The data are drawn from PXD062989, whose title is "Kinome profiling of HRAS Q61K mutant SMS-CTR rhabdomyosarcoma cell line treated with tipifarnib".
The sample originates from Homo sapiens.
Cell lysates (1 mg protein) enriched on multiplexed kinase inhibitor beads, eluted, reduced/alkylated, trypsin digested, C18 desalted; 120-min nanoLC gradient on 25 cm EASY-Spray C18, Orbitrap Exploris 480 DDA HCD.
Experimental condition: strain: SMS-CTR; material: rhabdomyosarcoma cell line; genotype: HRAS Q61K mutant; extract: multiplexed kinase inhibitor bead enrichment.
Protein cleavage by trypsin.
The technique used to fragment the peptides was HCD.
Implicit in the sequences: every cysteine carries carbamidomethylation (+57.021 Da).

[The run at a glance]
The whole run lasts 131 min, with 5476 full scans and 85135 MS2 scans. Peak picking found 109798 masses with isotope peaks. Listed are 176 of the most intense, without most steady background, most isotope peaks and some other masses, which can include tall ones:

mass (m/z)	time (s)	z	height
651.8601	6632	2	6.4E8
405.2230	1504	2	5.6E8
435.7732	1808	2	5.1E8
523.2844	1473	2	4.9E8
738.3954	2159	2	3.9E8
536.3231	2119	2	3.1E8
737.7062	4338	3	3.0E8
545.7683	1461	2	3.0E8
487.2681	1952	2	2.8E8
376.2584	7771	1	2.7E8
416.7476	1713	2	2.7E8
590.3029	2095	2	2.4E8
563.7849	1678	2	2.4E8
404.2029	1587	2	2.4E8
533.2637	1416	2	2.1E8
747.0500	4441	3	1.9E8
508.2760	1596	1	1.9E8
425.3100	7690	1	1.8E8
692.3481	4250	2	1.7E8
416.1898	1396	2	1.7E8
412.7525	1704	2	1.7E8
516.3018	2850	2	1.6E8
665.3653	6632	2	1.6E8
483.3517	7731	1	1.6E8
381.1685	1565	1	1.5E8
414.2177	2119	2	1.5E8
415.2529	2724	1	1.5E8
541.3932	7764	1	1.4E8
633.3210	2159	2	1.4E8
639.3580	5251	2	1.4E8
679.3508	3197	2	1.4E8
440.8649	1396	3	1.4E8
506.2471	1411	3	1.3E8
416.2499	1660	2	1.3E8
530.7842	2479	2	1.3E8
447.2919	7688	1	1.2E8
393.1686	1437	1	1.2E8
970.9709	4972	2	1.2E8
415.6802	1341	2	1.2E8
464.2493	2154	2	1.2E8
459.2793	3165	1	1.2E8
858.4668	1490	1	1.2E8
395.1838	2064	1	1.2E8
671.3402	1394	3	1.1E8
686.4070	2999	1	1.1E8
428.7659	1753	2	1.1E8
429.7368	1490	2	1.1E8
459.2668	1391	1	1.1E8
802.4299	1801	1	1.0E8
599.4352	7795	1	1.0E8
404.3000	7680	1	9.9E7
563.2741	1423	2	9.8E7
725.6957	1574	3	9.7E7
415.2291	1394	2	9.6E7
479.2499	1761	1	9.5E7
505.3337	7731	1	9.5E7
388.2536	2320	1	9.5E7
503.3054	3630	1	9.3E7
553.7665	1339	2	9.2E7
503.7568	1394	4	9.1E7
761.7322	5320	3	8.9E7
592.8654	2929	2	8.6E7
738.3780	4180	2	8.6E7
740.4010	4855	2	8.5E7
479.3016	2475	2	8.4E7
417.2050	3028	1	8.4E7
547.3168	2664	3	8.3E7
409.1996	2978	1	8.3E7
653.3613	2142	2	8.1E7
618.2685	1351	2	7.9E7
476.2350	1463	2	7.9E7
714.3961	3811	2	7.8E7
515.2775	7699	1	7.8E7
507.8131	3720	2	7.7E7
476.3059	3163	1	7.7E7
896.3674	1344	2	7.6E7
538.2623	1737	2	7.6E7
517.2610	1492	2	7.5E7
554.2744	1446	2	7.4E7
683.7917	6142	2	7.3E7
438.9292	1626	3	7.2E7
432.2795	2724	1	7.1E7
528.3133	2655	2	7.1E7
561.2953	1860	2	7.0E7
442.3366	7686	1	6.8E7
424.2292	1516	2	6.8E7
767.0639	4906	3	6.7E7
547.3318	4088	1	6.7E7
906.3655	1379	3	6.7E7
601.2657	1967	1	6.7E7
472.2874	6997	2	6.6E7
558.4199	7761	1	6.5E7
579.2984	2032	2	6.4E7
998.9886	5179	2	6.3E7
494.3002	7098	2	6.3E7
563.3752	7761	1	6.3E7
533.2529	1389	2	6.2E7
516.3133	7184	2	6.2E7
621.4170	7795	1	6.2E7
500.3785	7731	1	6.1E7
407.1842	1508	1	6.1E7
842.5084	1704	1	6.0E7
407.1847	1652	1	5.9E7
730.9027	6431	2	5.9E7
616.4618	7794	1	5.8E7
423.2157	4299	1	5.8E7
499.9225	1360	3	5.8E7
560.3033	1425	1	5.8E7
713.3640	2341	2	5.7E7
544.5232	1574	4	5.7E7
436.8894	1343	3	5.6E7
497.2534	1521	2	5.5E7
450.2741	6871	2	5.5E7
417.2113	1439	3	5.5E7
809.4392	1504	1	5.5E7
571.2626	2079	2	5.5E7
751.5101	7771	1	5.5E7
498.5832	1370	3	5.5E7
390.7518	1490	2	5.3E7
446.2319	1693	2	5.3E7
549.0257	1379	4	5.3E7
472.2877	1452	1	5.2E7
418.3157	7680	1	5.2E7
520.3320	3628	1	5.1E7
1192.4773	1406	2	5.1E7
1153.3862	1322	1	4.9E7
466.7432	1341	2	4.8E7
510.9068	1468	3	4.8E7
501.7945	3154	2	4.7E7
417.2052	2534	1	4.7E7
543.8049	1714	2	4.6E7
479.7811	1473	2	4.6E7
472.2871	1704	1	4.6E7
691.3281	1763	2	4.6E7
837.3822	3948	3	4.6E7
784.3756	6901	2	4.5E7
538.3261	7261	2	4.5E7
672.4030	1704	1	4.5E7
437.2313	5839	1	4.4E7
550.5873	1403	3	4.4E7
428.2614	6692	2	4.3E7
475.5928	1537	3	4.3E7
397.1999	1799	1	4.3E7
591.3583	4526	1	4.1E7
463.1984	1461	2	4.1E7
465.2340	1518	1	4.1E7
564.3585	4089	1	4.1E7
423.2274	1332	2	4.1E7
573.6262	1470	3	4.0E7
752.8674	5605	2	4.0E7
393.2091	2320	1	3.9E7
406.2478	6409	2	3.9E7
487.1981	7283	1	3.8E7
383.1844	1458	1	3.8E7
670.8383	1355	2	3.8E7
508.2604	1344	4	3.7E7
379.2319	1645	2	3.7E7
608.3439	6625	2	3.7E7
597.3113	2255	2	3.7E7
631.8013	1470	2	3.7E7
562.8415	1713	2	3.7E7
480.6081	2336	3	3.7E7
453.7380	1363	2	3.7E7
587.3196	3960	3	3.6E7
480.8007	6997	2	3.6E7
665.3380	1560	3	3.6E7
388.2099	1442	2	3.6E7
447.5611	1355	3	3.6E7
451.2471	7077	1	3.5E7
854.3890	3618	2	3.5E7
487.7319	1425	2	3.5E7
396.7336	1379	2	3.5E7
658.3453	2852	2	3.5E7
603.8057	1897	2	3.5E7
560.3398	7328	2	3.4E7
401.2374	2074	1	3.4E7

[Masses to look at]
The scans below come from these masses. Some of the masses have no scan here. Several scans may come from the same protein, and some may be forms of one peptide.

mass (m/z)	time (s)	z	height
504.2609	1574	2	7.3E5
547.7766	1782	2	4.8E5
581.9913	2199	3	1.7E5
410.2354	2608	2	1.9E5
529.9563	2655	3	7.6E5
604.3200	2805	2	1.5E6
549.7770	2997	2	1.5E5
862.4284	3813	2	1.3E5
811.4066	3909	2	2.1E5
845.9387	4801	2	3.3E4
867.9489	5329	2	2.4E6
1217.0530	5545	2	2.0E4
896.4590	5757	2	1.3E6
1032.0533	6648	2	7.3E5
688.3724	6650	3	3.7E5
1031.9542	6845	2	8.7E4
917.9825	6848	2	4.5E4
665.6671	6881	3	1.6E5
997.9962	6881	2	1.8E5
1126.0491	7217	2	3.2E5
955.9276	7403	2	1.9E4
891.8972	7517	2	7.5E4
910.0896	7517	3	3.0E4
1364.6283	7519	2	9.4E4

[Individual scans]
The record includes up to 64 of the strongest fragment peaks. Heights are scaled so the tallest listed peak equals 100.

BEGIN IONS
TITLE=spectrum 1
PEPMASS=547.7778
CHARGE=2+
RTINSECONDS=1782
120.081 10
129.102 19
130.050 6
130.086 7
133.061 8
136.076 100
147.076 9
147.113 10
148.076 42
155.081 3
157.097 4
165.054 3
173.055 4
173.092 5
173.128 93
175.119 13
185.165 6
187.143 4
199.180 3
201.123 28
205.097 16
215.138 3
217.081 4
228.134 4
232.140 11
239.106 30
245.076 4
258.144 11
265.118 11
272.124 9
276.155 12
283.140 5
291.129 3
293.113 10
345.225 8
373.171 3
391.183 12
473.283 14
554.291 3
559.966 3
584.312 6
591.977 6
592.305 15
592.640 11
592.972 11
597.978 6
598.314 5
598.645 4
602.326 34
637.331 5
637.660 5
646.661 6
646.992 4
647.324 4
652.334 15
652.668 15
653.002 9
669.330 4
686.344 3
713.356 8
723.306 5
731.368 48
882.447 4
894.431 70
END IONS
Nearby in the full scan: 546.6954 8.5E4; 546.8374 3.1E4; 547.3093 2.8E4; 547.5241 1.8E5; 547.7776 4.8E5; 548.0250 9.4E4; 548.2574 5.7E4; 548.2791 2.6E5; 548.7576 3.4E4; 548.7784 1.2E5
Match: SLYEEQLGR - secure
Peak labels: 136.08 -> immonium Y | 173.13 -> a2 | 175.12 -> y1 | 201.12 -> b2 | 232.14 -> y2 | 265.12 -> internal YE-CO | 293.11 -> internal YE | 345.23 -> y3 | 473.28 -> y4 | 584.31 -> y5-H2O | 602.33 -> y5 | 713.36 -> y6-H2O | 731.37 -> y6 | 894.43 -> y7

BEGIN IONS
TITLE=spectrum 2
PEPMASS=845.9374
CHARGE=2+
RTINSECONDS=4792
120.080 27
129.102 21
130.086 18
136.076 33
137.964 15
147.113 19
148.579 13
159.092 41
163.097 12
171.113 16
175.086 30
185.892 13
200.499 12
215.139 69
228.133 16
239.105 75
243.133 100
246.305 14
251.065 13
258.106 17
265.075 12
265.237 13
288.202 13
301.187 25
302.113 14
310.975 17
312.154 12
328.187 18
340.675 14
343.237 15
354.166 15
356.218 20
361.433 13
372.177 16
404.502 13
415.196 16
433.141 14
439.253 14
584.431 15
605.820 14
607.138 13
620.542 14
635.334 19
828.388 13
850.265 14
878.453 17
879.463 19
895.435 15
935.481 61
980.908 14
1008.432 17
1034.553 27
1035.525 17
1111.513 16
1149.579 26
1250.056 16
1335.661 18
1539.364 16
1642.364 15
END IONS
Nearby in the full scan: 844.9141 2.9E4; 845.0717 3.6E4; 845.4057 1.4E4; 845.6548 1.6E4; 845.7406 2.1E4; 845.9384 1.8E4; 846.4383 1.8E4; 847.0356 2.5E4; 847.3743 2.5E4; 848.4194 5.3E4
Match: IELWDVGGSVGSASSVK - secure
Peak labels: 129.10 -> y1-H2O | 130.09 -> y1-NH3 | 147.11 -> y1 | 159.09 -> immonium W | 215.14 -> a2 | 243.13 -> b2 | 356.22 -> b3 | 415.20 -> internal LWD | 635.33 -> y7 | 878.45 -> y10 | 879.46 -> y10 M+1 | 935.48 -> y11 | 1034.55 -> y12 | 1149.58 -> y13 | 1335.66 -> y14

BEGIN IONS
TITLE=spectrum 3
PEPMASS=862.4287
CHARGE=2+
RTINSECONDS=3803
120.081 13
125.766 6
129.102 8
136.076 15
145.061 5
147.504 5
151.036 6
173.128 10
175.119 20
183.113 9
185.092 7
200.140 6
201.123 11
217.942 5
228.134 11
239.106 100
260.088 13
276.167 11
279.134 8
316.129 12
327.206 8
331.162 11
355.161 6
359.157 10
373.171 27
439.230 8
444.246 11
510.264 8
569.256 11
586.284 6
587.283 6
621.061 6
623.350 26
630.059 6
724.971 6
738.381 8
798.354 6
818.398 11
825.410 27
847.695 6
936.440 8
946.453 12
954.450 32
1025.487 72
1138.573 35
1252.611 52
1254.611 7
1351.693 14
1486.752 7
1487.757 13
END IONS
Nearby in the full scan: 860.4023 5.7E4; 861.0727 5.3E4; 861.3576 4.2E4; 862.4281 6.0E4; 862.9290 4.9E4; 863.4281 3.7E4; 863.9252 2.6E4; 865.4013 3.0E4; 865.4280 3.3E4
Match: LSGDVNLAESDLAYTR - secure
Peak labels: 136.08 -> immonium Y | 145.06 -> internal SG | 173.13 -> a2 | 175.12 -> y1 | 183.11 -> b2-H2O | 200.14 -> internal NL-CO | 201.12 -> b2 | 228.13 -> internal NL | 260.09 -> internal SGD | 276.17 -> y2 | 355.16 -> b4-H2O | 359.16 -> internal SGDV | 373.17 -> b4 | 439.23 -> y3 | 510.26 -> y4 | 569.26 -> b6-NH3 | 586.28 -> b6 | 623.35 -> y5 | 738.38 -> y6 | 825.41 -> y7 | 936.44 -> y8-H2O | 954.45 -> y8 | 1025.49 -> y9 | 1138.57 -> y10 | 1252.61 -> y11 | 1351.69 -> y12

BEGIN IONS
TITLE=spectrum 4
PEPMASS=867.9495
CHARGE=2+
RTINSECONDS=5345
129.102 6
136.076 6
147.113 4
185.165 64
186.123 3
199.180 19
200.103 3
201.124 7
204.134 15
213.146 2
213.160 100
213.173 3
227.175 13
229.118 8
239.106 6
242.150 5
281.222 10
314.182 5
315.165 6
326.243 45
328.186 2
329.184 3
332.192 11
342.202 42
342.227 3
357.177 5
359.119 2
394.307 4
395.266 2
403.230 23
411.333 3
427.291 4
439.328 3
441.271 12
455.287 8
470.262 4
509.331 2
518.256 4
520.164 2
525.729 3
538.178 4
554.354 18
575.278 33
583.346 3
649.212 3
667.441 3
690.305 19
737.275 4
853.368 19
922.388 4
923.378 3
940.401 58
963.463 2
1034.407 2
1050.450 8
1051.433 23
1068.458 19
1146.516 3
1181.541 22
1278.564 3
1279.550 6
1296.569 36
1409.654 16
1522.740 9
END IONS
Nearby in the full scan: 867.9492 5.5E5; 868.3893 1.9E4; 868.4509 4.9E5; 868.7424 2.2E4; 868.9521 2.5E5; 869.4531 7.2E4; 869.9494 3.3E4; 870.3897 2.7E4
Match: LVLLDLQSYDGDAQGK - secure
Peak labels: 129.10 -> y1-H2O | 136.08 -> immonium Y | 147.11 -> y1 | 185.17 -> a2 | 186.12 -> y2-H2O | 199.18 -> internal LL-CO | 200.10 -> internal AQ | 201.12 -> internal LD-CO | 204.13 -> y2 | 213.16 -> b2 | 227.18 -> internal LL | 229.12 -> internal LD | 242.15 -> internal LQ | 314.18 -> y3-H2O | 315.17 -> y3-NH3 | 326.24 -> b3 | 329.18 -> internal LQS | 332.19 -> y3 | 342.20 -> internal LLD | 357.18 -> internal DLQ | 359.12 -> internal DGDA | 403.23 -> y4 | 411.33 -> a4 | 439.33 -> b4 | 441.27 -> internal VLLD | 455.29 -> internal LLDL | 470.26 -> internal LDLQ | 518.26 -> y5 | 525.73 -> y10-H2O²⁺ | 554.35 -> b5 | 575.28 -> y6 | 667.44 -> b6 | 690.31 -> y7 | 853.37 -> y8 | 922.39 -> y9-H2O | 923.38 -> y9-NH3 | 940.40 -> y9 | 1050.45 -> y10-H2O | 1051.43 -> y10-NH3 | 1068.46 -> y10 | 1181.54 -> y11 | 1278.56 -> y12-H2O | 1279.55 -> y12-NH3 | 1296.57 -> y12 | 1409.65 -> y13 | 1522.74 -> y14

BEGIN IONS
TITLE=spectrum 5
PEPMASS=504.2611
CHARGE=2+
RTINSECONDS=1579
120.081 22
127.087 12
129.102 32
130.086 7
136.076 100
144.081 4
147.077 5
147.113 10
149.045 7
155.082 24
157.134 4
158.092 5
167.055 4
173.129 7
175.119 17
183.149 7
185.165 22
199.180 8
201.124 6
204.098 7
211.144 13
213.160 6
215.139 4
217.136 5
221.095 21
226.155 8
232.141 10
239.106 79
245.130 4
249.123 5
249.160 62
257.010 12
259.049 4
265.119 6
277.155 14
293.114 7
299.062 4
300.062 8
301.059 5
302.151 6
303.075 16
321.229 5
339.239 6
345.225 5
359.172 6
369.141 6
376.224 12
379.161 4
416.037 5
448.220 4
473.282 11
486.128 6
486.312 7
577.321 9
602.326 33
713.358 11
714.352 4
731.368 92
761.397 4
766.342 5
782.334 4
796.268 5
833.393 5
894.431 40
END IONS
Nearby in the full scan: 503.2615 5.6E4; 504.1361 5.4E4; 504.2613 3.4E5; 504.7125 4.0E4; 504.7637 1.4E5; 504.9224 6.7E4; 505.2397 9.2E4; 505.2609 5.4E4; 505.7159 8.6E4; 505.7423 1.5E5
Relative to scan 1, the neutral mass is about 87.03 Da lighter. Shared peaks include that scan's y1, y2, y3, y4, y5, y6 and y7.
Match: LYEEQLGR - secure
Peak labels: 136.08 -> immonium Y | 158.09 -> y1-NH3 | 175.12 -> y1 | 232.14 -> y2 | 249.16 -> a2 | 265.12 -> internal YE-CO | 277.16 -> b2 | 293.11 -> internal YE | 345.23 -> y3 | 473.28 -> y4 | 602.33 -> y5 | 713.36 -> y6-H2O | 731.37 -> y6 | 894.43 -> y7

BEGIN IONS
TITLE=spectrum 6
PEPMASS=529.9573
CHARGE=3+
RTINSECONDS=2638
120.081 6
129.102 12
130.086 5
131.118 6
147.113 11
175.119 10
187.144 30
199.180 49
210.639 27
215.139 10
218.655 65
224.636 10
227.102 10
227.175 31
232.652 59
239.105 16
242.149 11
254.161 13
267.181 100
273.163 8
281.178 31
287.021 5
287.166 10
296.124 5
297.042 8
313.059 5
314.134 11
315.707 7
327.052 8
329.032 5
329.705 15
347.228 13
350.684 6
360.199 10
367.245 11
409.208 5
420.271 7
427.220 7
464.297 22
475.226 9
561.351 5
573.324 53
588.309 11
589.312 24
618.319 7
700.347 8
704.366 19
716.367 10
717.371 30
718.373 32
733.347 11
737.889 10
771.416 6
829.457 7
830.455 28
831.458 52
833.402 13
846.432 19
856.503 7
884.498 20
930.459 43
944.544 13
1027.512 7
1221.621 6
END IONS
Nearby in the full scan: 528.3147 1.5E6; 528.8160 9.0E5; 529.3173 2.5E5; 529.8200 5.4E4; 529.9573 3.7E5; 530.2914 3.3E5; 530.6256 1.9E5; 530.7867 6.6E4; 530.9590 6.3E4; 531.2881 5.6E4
Match: LPRPPPPEMPESLK - secure
Peak labels: 129.10 -> y1-H2O | 130.09 -> y1-NH3 | 147.11 -> y1 | 175.12 -> b3-H2O²⁺ | 232.65 -> b4²⁺ | 281.18 -> b5²⁺ | 287.17 -> y5²⁺ | 296.12 -> internal PES-H2O | 314.13 -> internal PES | 329.71 -> b6²⁺ | 347.23 -> y3 | 367.25 -> b3 | 427.22 -> internal PESL | 464.30 -> b4 | 561.35 -> b5 | 573.32 -> y5 | 704.37 -> y6 | 737.89 -> y13²⁺ | 833.40 -> y7 | 856.50 -> a8 | 884.50 -> b8 | 930.46 -> y8 | 1027.51 -> y9 | 1221.62 -> y11

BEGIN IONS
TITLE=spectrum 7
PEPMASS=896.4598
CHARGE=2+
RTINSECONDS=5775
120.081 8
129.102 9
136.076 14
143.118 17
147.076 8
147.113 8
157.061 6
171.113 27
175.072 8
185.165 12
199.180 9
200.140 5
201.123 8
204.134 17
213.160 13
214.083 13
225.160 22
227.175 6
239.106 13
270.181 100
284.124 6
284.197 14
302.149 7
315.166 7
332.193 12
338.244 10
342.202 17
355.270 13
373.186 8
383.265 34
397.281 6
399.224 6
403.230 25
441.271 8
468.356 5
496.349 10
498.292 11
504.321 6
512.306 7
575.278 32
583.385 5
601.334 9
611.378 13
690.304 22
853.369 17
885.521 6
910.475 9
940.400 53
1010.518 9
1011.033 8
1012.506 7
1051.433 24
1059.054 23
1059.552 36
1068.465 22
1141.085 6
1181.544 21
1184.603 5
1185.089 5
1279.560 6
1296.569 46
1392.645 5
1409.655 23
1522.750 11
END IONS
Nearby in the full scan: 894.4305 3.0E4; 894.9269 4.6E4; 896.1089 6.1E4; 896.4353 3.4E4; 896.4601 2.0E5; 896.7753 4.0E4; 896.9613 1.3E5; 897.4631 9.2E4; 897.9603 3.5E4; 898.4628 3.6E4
Compared with scan 4, the neutral mass is about 57.02 Da heavier. Recurring here: scan 4's y7, y8, y9, y10, y11, y12, y13 and y14. Moved by the same mass: that scan's b2 to 270.18 (b3 here), b3 to 383.27 (b4 here), b4 to 496.35 (b5 here), b5 to 611.38 (b6 here).
Match: GLVLLDLQSYDGDAQGK - secure
Peak labels: 129.10 -> y1-H2O | 136.08 -> immonium Y | 143.12 -> a2 | 147.11 -> y1 | 171.11 -> b2 | 185.17 -> internal LV-CO | 199.18 -> internal LL-CO | 204.13 -> y2 | 213.16 -> internal LV | 227.18 -> internal LL | 270.18 -> b3 | 315.17 -> y3-NH3 | 332.19 -> y3 | 342.20 -> internal LLD | 355.27 -> a4 | 383.27 -> b4 | 403.23 -> y4 | 441.27 -> internal VLLD | 468.36 -> a5 | 496.35 -> b5 | 575.28 -> y6 | 583.39 -> a6 | 611.38 -> b6 | 690.30 -> y7 | 853.37 -> y8 | 940.40 -> y9 | 1051.43 -> y10-NH3 | 1068.47 -> y10 | 1181.54 -> y11 | 1296.57 -> y12 | 1409.66 -> y13 | 1522.75 -> y14

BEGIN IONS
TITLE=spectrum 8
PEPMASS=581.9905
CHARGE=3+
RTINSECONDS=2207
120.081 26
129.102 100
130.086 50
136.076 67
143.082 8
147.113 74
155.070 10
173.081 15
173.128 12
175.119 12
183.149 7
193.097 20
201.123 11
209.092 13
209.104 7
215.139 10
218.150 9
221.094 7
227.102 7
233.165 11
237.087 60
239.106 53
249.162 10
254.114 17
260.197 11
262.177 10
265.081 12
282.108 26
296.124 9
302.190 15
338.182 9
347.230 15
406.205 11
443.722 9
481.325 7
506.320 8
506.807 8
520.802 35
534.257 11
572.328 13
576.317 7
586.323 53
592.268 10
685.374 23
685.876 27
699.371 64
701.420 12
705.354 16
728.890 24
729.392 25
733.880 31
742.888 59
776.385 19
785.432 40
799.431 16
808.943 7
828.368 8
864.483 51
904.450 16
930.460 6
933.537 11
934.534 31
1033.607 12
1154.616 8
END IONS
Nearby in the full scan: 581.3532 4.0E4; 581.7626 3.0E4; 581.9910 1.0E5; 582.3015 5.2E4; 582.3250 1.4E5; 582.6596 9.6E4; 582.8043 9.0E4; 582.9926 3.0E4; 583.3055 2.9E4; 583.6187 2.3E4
Against scan 6, the neutral mass is about 156.10 Da heavier. The peaks in common include scan 6's y1, y3 and y8.
Match: RLPRPPPPEMPESLK - secure
Peak labels: 129.10 -> y1-H2O | 130.09 -> y1-NH3 | 147.11 -> y1 | 175.12 -> b3-H2O²⁺ | 260.20 -> y2 | 262.18 -> b4²⁺ | 302.19 -> b5-NH3²⁺ | 347.23 -> y3 | 506.32 -> b4-NH3 | 520.80 -> b9²⁺ | 576.32 -> prec-NH3³⁺ | 586.32 -> b10²⁺ | 699.37 -> b12²⁺ | 728.89 -> y13-H2O²⁺ | 729.39 -> y13-H2O²⁺ M+1 | 733.88 -> b13-H2O²⁺ | 742.89 -> b13²⁺ | 785.43 -> y14-H2O²⁺ | 799.43 -> b14²⁺ | 930.46 -> y8 | 1154.62 -> b10-NH3

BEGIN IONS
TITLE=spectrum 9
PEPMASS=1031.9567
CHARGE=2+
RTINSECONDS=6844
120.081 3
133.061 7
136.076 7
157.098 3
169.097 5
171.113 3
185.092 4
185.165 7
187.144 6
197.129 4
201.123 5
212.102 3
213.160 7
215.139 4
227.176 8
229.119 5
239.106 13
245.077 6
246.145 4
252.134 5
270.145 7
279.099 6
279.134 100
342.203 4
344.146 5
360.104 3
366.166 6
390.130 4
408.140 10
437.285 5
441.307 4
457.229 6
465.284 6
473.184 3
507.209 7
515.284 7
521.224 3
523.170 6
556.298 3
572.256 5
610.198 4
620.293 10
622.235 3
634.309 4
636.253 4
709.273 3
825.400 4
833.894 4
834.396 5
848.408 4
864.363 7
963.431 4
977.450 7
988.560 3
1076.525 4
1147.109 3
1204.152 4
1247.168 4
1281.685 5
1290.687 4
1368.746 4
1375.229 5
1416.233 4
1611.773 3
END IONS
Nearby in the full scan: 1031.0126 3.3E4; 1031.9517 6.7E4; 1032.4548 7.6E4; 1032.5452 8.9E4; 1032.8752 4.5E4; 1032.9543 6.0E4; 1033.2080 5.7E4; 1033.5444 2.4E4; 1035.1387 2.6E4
Match: LVEYDIDEVVYDEDSPY - secure
Peak labels: 136.08 -> immonium Y | 185.17 -> a2 | 213.16 -> b2 | 279.13 -> y2 | 342.20 -> b3 | 344.15 -> internal DID | 360.10 -> internal DED | 366.17 -> y3 | 390.13 -> internal EYD-H2O | 408.14 -> internal EYD | 457.23 -> internal IDEV | 507.21 -> internal VEYD | 521.22 -> internal EYDI | 523.17 -> internal YDED | 620.29 -> b5 | 848.41 -> b7 | 977.45 -> b8 | 1076.53 -> b9

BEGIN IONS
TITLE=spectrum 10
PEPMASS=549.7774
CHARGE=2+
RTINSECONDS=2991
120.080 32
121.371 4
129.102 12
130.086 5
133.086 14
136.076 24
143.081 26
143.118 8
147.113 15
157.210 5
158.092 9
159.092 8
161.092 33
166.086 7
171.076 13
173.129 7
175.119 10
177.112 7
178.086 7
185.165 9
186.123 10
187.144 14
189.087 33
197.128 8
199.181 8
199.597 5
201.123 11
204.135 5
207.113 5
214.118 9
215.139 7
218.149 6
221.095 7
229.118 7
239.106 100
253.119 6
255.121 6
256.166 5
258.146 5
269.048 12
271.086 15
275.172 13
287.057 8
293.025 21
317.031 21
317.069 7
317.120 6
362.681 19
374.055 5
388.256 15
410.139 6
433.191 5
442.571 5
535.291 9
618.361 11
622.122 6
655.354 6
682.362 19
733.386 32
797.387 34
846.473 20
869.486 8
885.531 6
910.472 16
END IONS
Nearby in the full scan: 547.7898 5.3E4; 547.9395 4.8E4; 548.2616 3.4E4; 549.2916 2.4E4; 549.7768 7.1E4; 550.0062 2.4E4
Match: STLDFM[+15.9949]LGAK - secure
Peak labels: 120.08 -> immonium F | 129.10 -> y1-H2O | 130.09 -> y1-NH3 | 147.11 -> y1 | 161.09 -> a2 | 171.08 -> b2-H2O | 189.09 -> b2 | 201.12 -> y2-NH3 | 218.15 -> y2 | 258.15 -> y3-NH3 | 275.17 -> y3 | 388.26 -> y4 | 410.14 -> internal DFM[+15.9949] | 535.29 -> y5 | 618.36 -> y6-CH4SO | 682.36 -> y6 | 733.39 -> y7-CH4SO | 797.39 -> y7 | 846.47 -> y8-CH4SO | 910.47 -> y8

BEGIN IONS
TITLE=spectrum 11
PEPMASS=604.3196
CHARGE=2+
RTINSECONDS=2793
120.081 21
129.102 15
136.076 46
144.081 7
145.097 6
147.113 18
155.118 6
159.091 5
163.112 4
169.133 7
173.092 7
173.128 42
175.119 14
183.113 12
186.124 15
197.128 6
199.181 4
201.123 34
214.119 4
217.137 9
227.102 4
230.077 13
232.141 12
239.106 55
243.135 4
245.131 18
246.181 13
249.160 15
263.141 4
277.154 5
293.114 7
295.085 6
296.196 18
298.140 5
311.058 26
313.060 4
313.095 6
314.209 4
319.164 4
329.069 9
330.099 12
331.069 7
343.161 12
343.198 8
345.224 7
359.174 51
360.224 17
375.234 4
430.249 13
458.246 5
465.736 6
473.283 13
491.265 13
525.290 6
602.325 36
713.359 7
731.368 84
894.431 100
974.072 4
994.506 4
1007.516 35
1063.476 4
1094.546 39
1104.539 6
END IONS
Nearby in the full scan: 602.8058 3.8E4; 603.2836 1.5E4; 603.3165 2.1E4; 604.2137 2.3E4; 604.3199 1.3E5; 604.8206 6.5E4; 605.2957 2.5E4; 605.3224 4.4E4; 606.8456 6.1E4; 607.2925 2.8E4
Against scan 1, the neutral mass is about 113.08 Da heavier. Recurring here: scan 1's y1, y2, y3, y4, y5, y6 and y7. Moved by the same mass: that scan's b2 to 314.21 (b3 here).
Match: LSLYEEQLGR - secure
Peak labels: 136.08 -> immonium Y | 173.13 -> a2 | 175.12 -> y1 | 183.11 -> b2-H2O | 201.12 -> b2 | 232.14 -> y2 | 249.16 -> internal LY-CO | 277.15 -> internal LY | 293.11 -> internal YE | 296.20 -> b3-H2O | 314.21 -> b3 | 345.22 -> y3 | 473.28 -> y4 | 602.33 -> y5 | 713.36 -> y6-H2O | 731.37 -> y6 | 894.43 -> y7 | 1007.52 -> y8 | 1094.55 -> y9

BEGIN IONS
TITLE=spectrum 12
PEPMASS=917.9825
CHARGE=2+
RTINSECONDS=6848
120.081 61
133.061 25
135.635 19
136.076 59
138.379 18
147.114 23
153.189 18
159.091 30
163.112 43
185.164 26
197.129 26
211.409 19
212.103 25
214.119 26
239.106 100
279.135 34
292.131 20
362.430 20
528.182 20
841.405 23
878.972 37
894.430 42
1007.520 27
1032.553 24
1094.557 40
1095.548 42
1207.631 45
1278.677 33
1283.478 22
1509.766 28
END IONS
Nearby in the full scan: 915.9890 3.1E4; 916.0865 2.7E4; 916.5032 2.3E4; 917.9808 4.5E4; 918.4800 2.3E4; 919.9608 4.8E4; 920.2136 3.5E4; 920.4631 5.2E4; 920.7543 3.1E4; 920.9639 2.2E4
Relative to scan 11, the neutral mass is about 627.33 Da heavier. Shared peaks include that scan's y7, y8 and y9.
Match: VNLTEALSLYEEQLGR - probable
Peak labels: 136.08 -> immonium Y | 214.12 -> b2 | 894.43 -> y7 | 1007.52 -> y8 | 1094.56 -> y9 | 1207.63 -> y10 | 1278.68 -> y11

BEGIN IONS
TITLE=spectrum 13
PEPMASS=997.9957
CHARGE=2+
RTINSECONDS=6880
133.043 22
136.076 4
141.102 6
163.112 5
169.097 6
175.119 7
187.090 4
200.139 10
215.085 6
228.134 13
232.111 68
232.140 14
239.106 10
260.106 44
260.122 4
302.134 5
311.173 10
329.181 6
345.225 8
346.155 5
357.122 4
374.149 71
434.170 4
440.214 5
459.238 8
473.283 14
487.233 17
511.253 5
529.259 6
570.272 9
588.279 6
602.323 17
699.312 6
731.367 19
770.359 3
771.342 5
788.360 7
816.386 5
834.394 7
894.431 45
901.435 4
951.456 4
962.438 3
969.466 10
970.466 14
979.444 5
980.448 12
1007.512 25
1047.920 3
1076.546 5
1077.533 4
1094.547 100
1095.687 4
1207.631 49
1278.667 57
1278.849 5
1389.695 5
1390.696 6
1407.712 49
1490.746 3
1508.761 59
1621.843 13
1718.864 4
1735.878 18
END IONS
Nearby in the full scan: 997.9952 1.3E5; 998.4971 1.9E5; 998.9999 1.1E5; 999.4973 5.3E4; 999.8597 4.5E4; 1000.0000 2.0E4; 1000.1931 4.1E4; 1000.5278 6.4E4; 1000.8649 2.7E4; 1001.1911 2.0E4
Relative to scan 12, the neutral mass is about 160.03 Da heavier. Shared peaks include that scan's y7, y8, y9, y10 and y11. Shifted by that mass: scan 12's b2 to 374.15 (b3 here).
Match: CVNLTEALSLYEEQLGR - secure
Peak labels: 133.04 -> a1 | 136.08 -> immonium Y | 175.12 -> y1 | 200.14 -> internal NL-CO | 228.13 -> internal NL | 232.11 -> a2 | 232.14 -> y2 | 260.11 -> b2 | 302.13 -> internal TEA | 311.17 -> internal NLT-H2O | 329.18 -> internal NLT | 345.23 -> y3 | 346.16 -> a3 | 357.12 -> b3-NH3 | 374.15 -> b3 | 459.24 -> a4 | 473.28 -> y4 | 487.23 -> b4 | 570.27 -> b5-H2O | 588.28 -> b5 | 602.32 -> y5 | 699.31 -> b6-H2O | 731.37 -> y6 | 788.36 -> b7 | 894.43 -> y7 | 901.44 -> b8 | 970.47 -> b9-H2O | 1007.51 -> y8 | 1076.55 -> y9-H2O | 1094.55 -> y9 | 1207.63 -> y10 | 1278.67 -> y11 | 1389.70 -> y12-H2O | 1390.70 -> y12-H2O M+1 | 1407.71 -> y12 | 1490.75 -> y13-H2O | 1508.76 -> y13 | 1621.84 -> y14 | 1718.86 -> y15-NH3 | 1735.88 -> y15

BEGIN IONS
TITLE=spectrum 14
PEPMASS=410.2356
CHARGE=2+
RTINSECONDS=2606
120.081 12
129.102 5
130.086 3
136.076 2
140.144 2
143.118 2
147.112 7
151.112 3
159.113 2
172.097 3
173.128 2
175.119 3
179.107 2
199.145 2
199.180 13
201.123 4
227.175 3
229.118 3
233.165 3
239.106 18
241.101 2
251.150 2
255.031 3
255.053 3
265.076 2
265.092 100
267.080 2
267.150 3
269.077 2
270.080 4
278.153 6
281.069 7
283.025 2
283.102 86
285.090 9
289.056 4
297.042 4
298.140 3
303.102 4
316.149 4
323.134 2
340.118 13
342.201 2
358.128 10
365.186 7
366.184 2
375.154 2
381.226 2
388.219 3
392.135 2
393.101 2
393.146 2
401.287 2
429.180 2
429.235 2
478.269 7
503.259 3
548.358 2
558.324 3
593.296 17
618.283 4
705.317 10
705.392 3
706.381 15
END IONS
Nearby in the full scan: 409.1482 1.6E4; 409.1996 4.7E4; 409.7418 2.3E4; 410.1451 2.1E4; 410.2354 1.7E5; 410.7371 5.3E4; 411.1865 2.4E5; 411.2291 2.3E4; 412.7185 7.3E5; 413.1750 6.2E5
Match: ILDLSMK - secure
Peak labels: 129.10 -> y1-H2O | 130.09 -> y1-NH3 | 147.11 -> y1 | 199.18 -> a2 | 227.18 -> b2 | 278.15 -> y2 | 342.20 -> b3 | 365.19 -> y3 | 478.27 -> y4 | 593.30 -> y5 | 706.38 -> y6

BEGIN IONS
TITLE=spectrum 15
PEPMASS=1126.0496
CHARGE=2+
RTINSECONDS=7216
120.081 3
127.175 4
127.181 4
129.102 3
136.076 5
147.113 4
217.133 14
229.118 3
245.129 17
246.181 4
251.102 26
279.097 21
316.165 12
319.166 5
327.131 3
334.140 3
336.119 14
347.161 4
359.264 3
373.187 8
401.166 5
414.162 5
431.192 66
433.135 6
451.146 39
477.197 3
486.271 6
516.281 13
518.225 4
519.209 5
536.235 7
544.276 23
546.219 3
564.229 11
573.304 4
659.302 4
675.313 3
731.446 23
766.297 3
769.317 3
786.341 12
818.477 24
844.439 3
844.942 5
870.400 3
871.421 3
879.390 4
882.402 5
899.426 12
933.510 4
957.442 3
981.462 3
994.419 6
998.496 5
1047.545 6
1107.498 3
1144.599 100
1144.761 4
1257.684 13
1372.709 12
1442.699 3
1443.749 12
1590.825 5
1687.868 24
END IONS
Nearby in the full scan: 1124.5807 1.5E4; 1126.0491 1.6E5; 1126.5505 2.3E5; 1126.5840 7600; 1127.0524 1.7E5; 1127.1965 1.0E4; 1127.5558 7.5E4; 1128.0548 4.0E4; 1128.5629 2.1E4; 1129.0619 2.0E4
Match: DYGDLPFADIPNDSPFQIVK - secure
Peak labels: 120.08 -> immonium F | 129.10 -> y1-H2O | 136.08 -> immonium Y | 147.11 -> y1 | 217.13 -> internal PF-CO | 229.12 -> internal DL | 245.13 -> internal PF | 246.18 -> y2 | 251.10 -> a2 | 279.10 -> b2 | 316.17 -> internal PFA | 327.13 -> internal PND | 334.14 -> internal FAD | 336.12 -> b3 | 359.26 -> y3 | 373.19 -> internal PFQ | 414.16 -> internal PNDS | 431.19 -> internal PFAD | 433.14 -> b4-H2O | 451.15 -> b4 | 486.27 -> internal PFQI | 536.24 -> a5 | 544.28 -> internal PFADI | 546.22 -> b5-H2O | 564.23 -> b5 | 731.45 -> y6 | 818.48 -> y7 | 844.44 -> y15²⁺ | 844.94 -> y15²⁺ M+1 | 879.39 -> b8 | 933.51 -> y8 | 994.42 -> b9 | 1047.55 -> y9 | 1107.50 -> b10 | 1144.60 -> y10 | 1257.68 -> y11 | 1372.71 -> y12 | 1443.75 -> y13 | 1590.83 -> y14 | 1687.87 -> y15

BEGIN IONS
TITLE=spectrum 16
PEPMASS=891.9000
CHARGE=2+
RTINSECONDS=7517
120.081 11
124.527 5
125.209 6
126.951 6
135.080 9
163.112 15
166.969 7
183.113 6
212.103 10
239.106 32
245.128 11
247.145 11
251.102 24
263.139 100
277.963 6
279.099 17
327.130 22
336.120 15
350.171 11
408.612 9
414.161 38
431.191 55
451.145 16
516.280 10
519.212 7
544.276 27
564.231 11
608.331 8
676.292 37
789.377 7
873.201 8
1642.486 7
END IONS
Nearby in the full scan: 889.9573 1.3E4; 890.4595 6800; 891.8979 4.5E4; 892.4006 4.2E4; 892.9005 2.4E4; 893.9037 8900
Against scan 15, the neutral mass is about 468.30 Da lighter. Recurring here: that scan's b2, b3, b4 and b5. Moved by the same mass: that scan's y6 to 263.14 (y2 here), y7 to 350.17 (y3 here), y10 to 676.29 (y6 here), y11 to 789.38 (y7 here).
Match: DYGDLPFADIPNDSPF - secure
Peak labels: 120.08 -> immonium F | 212.10 -> internal PN | 245.13 -> y2-H2O | 251.10 -> a2 | 263.14 -> y2 | 279.10 -> b2 | 327.13 -> internal PND | 336.12 -> b3 | 350.17 -> y3 | 414.16 -> internal PNDS | 431.19 -> internal PFAD | 451.15 -> b4 | 544.28 -> internal PFADI | 564.23 -> b5 | 676.29 -> y6 | 789.38 -> y7

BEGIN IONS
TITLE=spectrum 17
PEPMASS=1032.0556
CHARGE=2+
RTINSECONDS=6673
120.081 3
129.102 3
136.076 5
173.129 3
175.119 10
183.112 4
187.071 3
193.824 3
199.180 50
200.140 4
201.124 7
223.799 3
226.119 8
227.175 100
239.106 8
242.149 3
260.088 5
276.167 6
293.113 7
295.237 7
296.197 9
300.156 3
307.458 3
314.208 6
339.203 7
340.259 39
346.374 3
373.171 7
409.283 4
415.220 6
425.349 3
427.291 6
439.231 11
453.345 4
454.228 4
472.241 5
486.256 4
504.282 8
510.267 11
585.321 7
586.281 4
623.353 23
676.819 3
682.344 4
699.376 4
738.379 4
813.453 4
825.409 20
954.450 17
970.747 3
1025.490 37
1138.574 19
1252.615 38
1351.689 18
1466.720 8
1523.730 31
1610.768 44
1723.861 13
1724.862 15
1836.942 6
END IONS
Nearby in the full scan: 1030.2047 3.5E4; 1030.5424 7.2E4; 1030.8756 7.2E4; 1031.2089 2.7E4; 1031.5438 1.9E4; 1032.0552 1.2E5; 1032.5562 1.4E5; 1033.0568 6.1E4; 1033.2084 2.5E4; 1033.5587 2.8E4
Compared with scan 3, this peptide measures about 339.25 Da heavier. Recurring here: scan 3's y5, y6, y7, y8, y9, y10, y11 and y12.
Match: ILILSGDVNLAESDLAYTR - secure
Peak labels: 136.08 -> immonium Y | 173.13 -> internal LS-CO | 175.12 -> y1 | 183.11 -> internal LS-H2O | 199.18 -> a2 | 201.12 -> internal LS | 227.18 -> b2 | 260.09 -> internal SGD | 276.17 -> y2 | 296.20 -> internal ILS-H2O | 300.16 -> internal DLA | 314.21 -> internal ILS | 340.26 -> b3 | 373.17 -> internal LSGD | 425.35 -> a4 | 427.29 -> internal LILS | 439.23 -> y3 | 453.35 -> b4 | 510.27 -> y4 | 623.35 -> y5 | 738.38 -> y6 | 825.41 -> y7 | 954.45 -> y8 | 1025.49 -> y9 | 1138.57 -> y10 | 1252.62 -> y11 | 1351.69 -> y12 | 1466.72 -> y13 | 1523.73 -> y14 | 1610.77 -> y15 | 1723.86 -> y16 | 1724.86 -> y16 M+1 | 1836.94 -> y17

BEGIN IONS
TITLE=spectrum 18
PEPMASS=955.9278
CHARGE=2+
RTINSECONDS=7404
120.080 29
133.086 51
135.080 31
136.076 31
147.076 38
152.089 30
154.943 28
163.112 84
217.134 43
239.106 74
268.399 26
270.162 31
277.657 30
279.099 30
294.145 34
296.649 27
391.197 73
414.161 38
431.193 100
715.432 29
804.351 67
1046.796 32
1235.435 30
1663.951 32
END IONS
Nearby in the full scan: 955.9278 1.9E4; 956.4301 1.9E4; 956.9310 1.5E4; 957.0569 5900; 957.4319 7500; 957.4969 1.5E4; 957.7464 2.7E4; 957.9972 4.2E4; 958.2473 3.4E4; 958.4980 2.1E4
Compared with scan 16, this peptide measures about 128.06 Da heavier. Recurring here: that scan's b2. Moved by the same mass: scan 16's y2 to 391.20 (y3 here), y6 to 804.35 (y7 here).
Match: DYGDLPFADIPNDSPFQ - probable
Peak labels: 120.08 -> immonium F | 136.08 -> immonium Y | 147.08 -> y1 | 279.10 -> b2 | 294.15 -> y2 | 391.20 -> y3 | 414.16 -> internal PNDS | 431.19 -> internal PFAD | 804.35 -> y7

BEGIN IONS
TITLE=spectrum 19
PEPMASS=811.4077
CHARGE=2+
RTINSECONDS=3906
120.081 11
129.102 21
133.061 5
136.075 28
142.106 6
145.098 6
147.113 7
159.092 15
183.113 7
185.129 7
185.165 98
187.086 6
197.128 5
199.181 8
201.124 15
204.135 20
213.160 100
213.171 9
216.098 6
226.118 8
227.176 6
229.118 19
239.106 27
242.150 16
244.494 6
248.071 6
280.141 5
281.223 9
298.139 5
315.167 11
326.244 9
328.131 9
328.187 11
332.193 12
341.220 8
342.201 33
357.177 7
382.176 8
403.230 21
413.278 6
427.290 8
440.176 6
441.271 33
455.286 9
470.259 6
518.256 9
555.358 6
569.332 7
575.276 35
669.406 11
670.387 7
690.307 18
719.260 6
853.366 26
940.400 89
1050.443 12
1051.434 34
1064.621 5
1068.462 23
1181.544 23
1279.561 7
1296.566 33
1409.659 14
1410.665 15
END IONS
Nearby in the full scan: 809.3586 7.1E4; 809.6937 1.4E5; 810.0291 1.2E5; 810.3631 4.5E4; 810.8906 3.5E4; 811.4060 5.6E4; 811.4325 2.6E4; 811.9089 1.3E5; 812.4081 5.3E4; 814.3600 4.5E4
Compared with scan 4, this peptide measures about 113.08 Da lighter. Shared peaks include that scan's y6, y7, y8, y9, y10, y11, y12 and y13. Shifted by that mass: scan 4's b3 to 213.16 (b2 here), b4 to 326.24 (b3 here), b5 to 441.27 (b4 here).
Match: VLLDLQSYDGDAQGK - secure
Peak labels: 129.10 -> y1-H2O | 136.08 -> immonium Y | 147.11 -> y1 | 185.17 -> a2 | 199.18 -> internal LL-CO | 201.12 -> internal LD-CO | 204.14 -> y2 | 213.16 -> b2 | 216.10 -> internal QS | 227.18 -> internal LL | 229.12 -> internal LD | 242.15 -> internal LQ | 315.17 -> y3-NH3 | 326.24 -> b3 | 332.19 -> y3 | 342.20 -> internal LLD | 357.18 -> internal DLQ | 403.23 -> y4 | 413.28 -> a4 | 441.27 -> b4 | 455.29 -> internal LLDL | 470.26 -> internal LDLQ | 518.26 -> y5 | 575.28 -> y6 | 690.31 -> y7 | 853.37 -> y8 | 940.40 -> y9 | 1050.44 -> y10-H2O | 1051.43 -> y10-NH3 | 1068.46 -> y10 | 1181.54 -> y11 | 1296.57 -> y12 | 1409.66 -> y13 | 1410.67 -> y13 M+1

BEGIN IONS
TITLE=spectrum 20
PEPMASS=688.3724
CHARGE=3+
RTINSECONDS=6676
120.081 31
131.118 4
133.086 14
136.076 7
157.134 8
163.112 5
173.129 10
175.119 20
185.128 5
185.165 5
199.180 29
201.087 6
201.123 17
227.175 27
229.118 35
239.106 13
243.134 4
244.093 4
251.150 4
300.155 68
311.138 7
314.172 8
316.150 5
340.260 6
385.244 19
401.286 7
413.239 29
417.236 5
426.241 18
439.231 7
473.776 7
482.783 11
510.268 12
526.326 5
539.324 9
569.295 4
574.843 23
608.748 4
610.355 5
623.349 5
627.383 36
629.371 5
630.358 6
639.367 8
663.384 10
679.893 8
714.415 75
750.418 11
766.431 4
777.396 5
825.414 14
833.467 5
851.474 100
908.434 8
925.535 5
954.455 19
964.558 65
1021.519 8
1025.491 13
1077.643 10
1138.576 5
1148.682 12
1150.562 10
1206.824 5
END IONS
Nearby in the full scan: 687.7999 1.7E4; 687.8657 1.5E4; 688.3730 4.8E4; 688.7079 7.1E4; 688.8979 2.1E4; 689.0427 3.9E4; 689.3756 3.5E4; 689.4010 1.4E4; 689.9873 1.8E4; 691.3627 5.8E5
Same neutral mass as scan 17, at another charge and at about the same time. Recurring here: that scan's y1, y3, y4, y5, y7, y8, y9 and y10.
Match: ILILSGDVNLAESDLAYTR - secure
Peak labels: 136.08 -> immonium Y | 175.12 -> y1 | 199.18 -> a2 | 227.18 -> b2 | 340.26 -> b3 | 439.23 -> y3 | 510.27 -> y4 | 623.35 -> y5 | 825.41 -> y7 | 925.54 -> b9 | 954.46 -> y8 | 1025.49 -> y9 | 1138.58 -> y10

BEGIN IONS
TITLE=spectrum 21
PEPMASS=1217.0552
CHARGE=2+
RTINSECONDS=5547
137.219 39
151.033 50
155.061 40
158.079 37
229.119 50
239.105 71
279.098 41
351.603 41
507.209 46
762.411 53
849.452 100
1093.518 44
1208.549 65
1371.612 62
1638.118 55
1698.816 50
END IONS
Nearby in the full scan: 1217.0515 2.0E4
Match: VEYDIDEVVYDEDSPYQNIK - probable
Peak labels: 229.12 -> b2 | 279.10 -> internal YD | 507.21 -> b4 | 762.41 -> y6 | 849.45 -> y7 | 1093.52 -> y9 | 1208.55 -> y10 | 1371.61 -> y11

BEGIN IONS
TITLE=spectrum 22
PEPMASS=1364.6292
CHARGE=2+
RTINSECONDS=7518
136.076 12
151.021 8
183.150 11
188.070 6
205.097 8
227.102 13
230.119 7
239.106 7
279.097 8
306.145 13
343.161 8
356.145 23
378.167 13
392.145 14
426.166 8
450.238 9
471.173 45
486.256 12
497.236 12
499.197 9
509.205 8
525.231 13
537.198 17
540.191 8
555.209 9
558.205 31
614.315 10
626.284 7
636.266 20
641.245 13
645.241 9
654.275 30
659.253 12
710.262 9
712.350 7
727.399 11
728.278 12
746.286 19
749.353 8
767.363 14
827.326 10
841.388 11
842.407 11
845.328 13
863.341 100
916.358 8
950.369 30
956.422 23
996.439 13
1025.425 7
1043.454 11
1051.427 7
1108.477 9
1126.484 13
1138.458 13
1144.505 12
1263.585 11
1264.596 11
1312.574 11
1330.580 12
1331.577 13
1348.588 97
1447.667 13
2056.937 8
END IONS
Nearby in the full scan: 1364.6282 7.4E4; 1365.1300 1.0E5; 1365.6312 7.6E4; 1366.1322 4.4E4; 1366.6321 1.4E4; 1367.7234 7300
Match: EFDYVINDLTAVPISTSPEEDSTW - secure
Peak labels: 136.08 -> immonium Y | 205.10 -> y1 | 227.10 -> internal PE | 279.10 -> internal DY | 306.15 -> y2 | 343.16 -> internal IND | 356.15 -> internal PEE | 378.17 -> internal DYV | 392.15 -> b3 | 426.17 -> internal FDY | 471.17 -> internal PEED | 486.26 -> internal PISTS | 525.23 -> internal FDYV | 537.20 -> b4-H2O | 555.21 -> b4 | 558.21 -> internal PEEDS | 626.28 -> a5 | 636.27 -> b5-H2O | 654.28 -> b5 | 659.25 -> internal PEEDST | 749.35 -> b6-H2O | 767.36 -> b6 | 845.33 -> y7-H2O | 863.34 -> y7 | 950.37 -> y8 | 996.44 -> b8 | 1051.43 -> y9 | 1138.46 -> y10 | 1263.59 -> b11-H2O | 1264.60 -> b11-H2O M+1 | 1330.58 -> y12-H2O | 1331.58 -> y12-H2O M+1 | 1348.59 -> y12 | 1447.67 -> y13

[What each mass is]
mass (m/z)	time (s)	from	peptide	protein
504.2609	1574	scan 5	LYEEQLGR	SMS
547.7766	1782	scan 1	SLYEEQLGR	SMS
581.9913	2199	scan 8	RLPRPPPPEMPESLK	SLC25A3
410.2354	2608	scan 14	ILDLSMK	SMS
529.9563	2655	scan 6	LPRPPPPEMPESLK	SLC25A3
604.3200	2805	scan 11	LSLYEEQLGR	SMS
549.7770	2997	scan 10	STLDFM[+15.9949]LGAK	SMS
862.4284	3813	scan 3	LSGDVNLAESDLAYTR	SMS
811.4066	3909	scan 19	VLLDLQSYDGDAQGK	SMS
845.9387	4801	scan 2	IELWDVGGSVGSASSVK	RABL3
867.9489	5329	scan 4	LVLLDLQSYDGDAQGK	SMS
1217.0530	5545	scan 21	VEYDIDEVVYDEDSPYQNIK	SMS
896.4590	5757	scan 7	GLVLLDLQSYDGDAQGK	SMS
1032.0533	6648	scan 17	ILILSGDVNLAESDLAYTR	SMS
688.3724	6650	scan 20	ILILSGDVNLAESDLAYTR	SMS
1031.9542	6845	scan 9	LVEYDIDEVVYDEDSPY	SMS
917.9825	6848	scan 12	VNLTEALSLYEEQLGR	SMS
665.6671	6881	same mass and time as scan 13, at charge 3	CVNLTEALSLYEEQLGR	SMS
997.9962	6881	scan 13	CVNLTEALSLYEEQLGR	SMS
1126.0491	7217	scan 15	DYGDLPFADIPNDSPFQIVK	ARG1
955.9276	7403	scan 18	DYGDLPFADIPNDSPFQ	ARG1
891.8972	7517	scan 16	DYGDLPFADIPNDSPF	ARG1
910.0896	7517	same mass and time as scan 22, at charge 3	EFDYVINDLTAVPISTSPEEDSTW	SMS
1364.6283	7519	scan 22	EFDYVINDLTAVPISTSPEEDSTW	SMS

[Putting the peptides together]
- Scans 1, 3, 4, 5, 7, 9, 10, 11, 12, 13, 14, 17, 19, 20, 21 and 22: 15 peptides of Spermine synthase (SMS, P52788). These scans cover residues 7-16, 67-83, 131-151, 161-179, 269-292, 298-304 and 318-334 of its 366 residues.
- Scans 6 and 8: 2 peptides of Solute carrier family 25 member 3 (SLC25A3, Q00325). These scans cover residues 341-355 of its 362 residues.
- Scans 15, 16 and 18: 3 peptides of Arginase-1 (ARG1, P05089). These scans cover residues 49-68 of its 322 residues.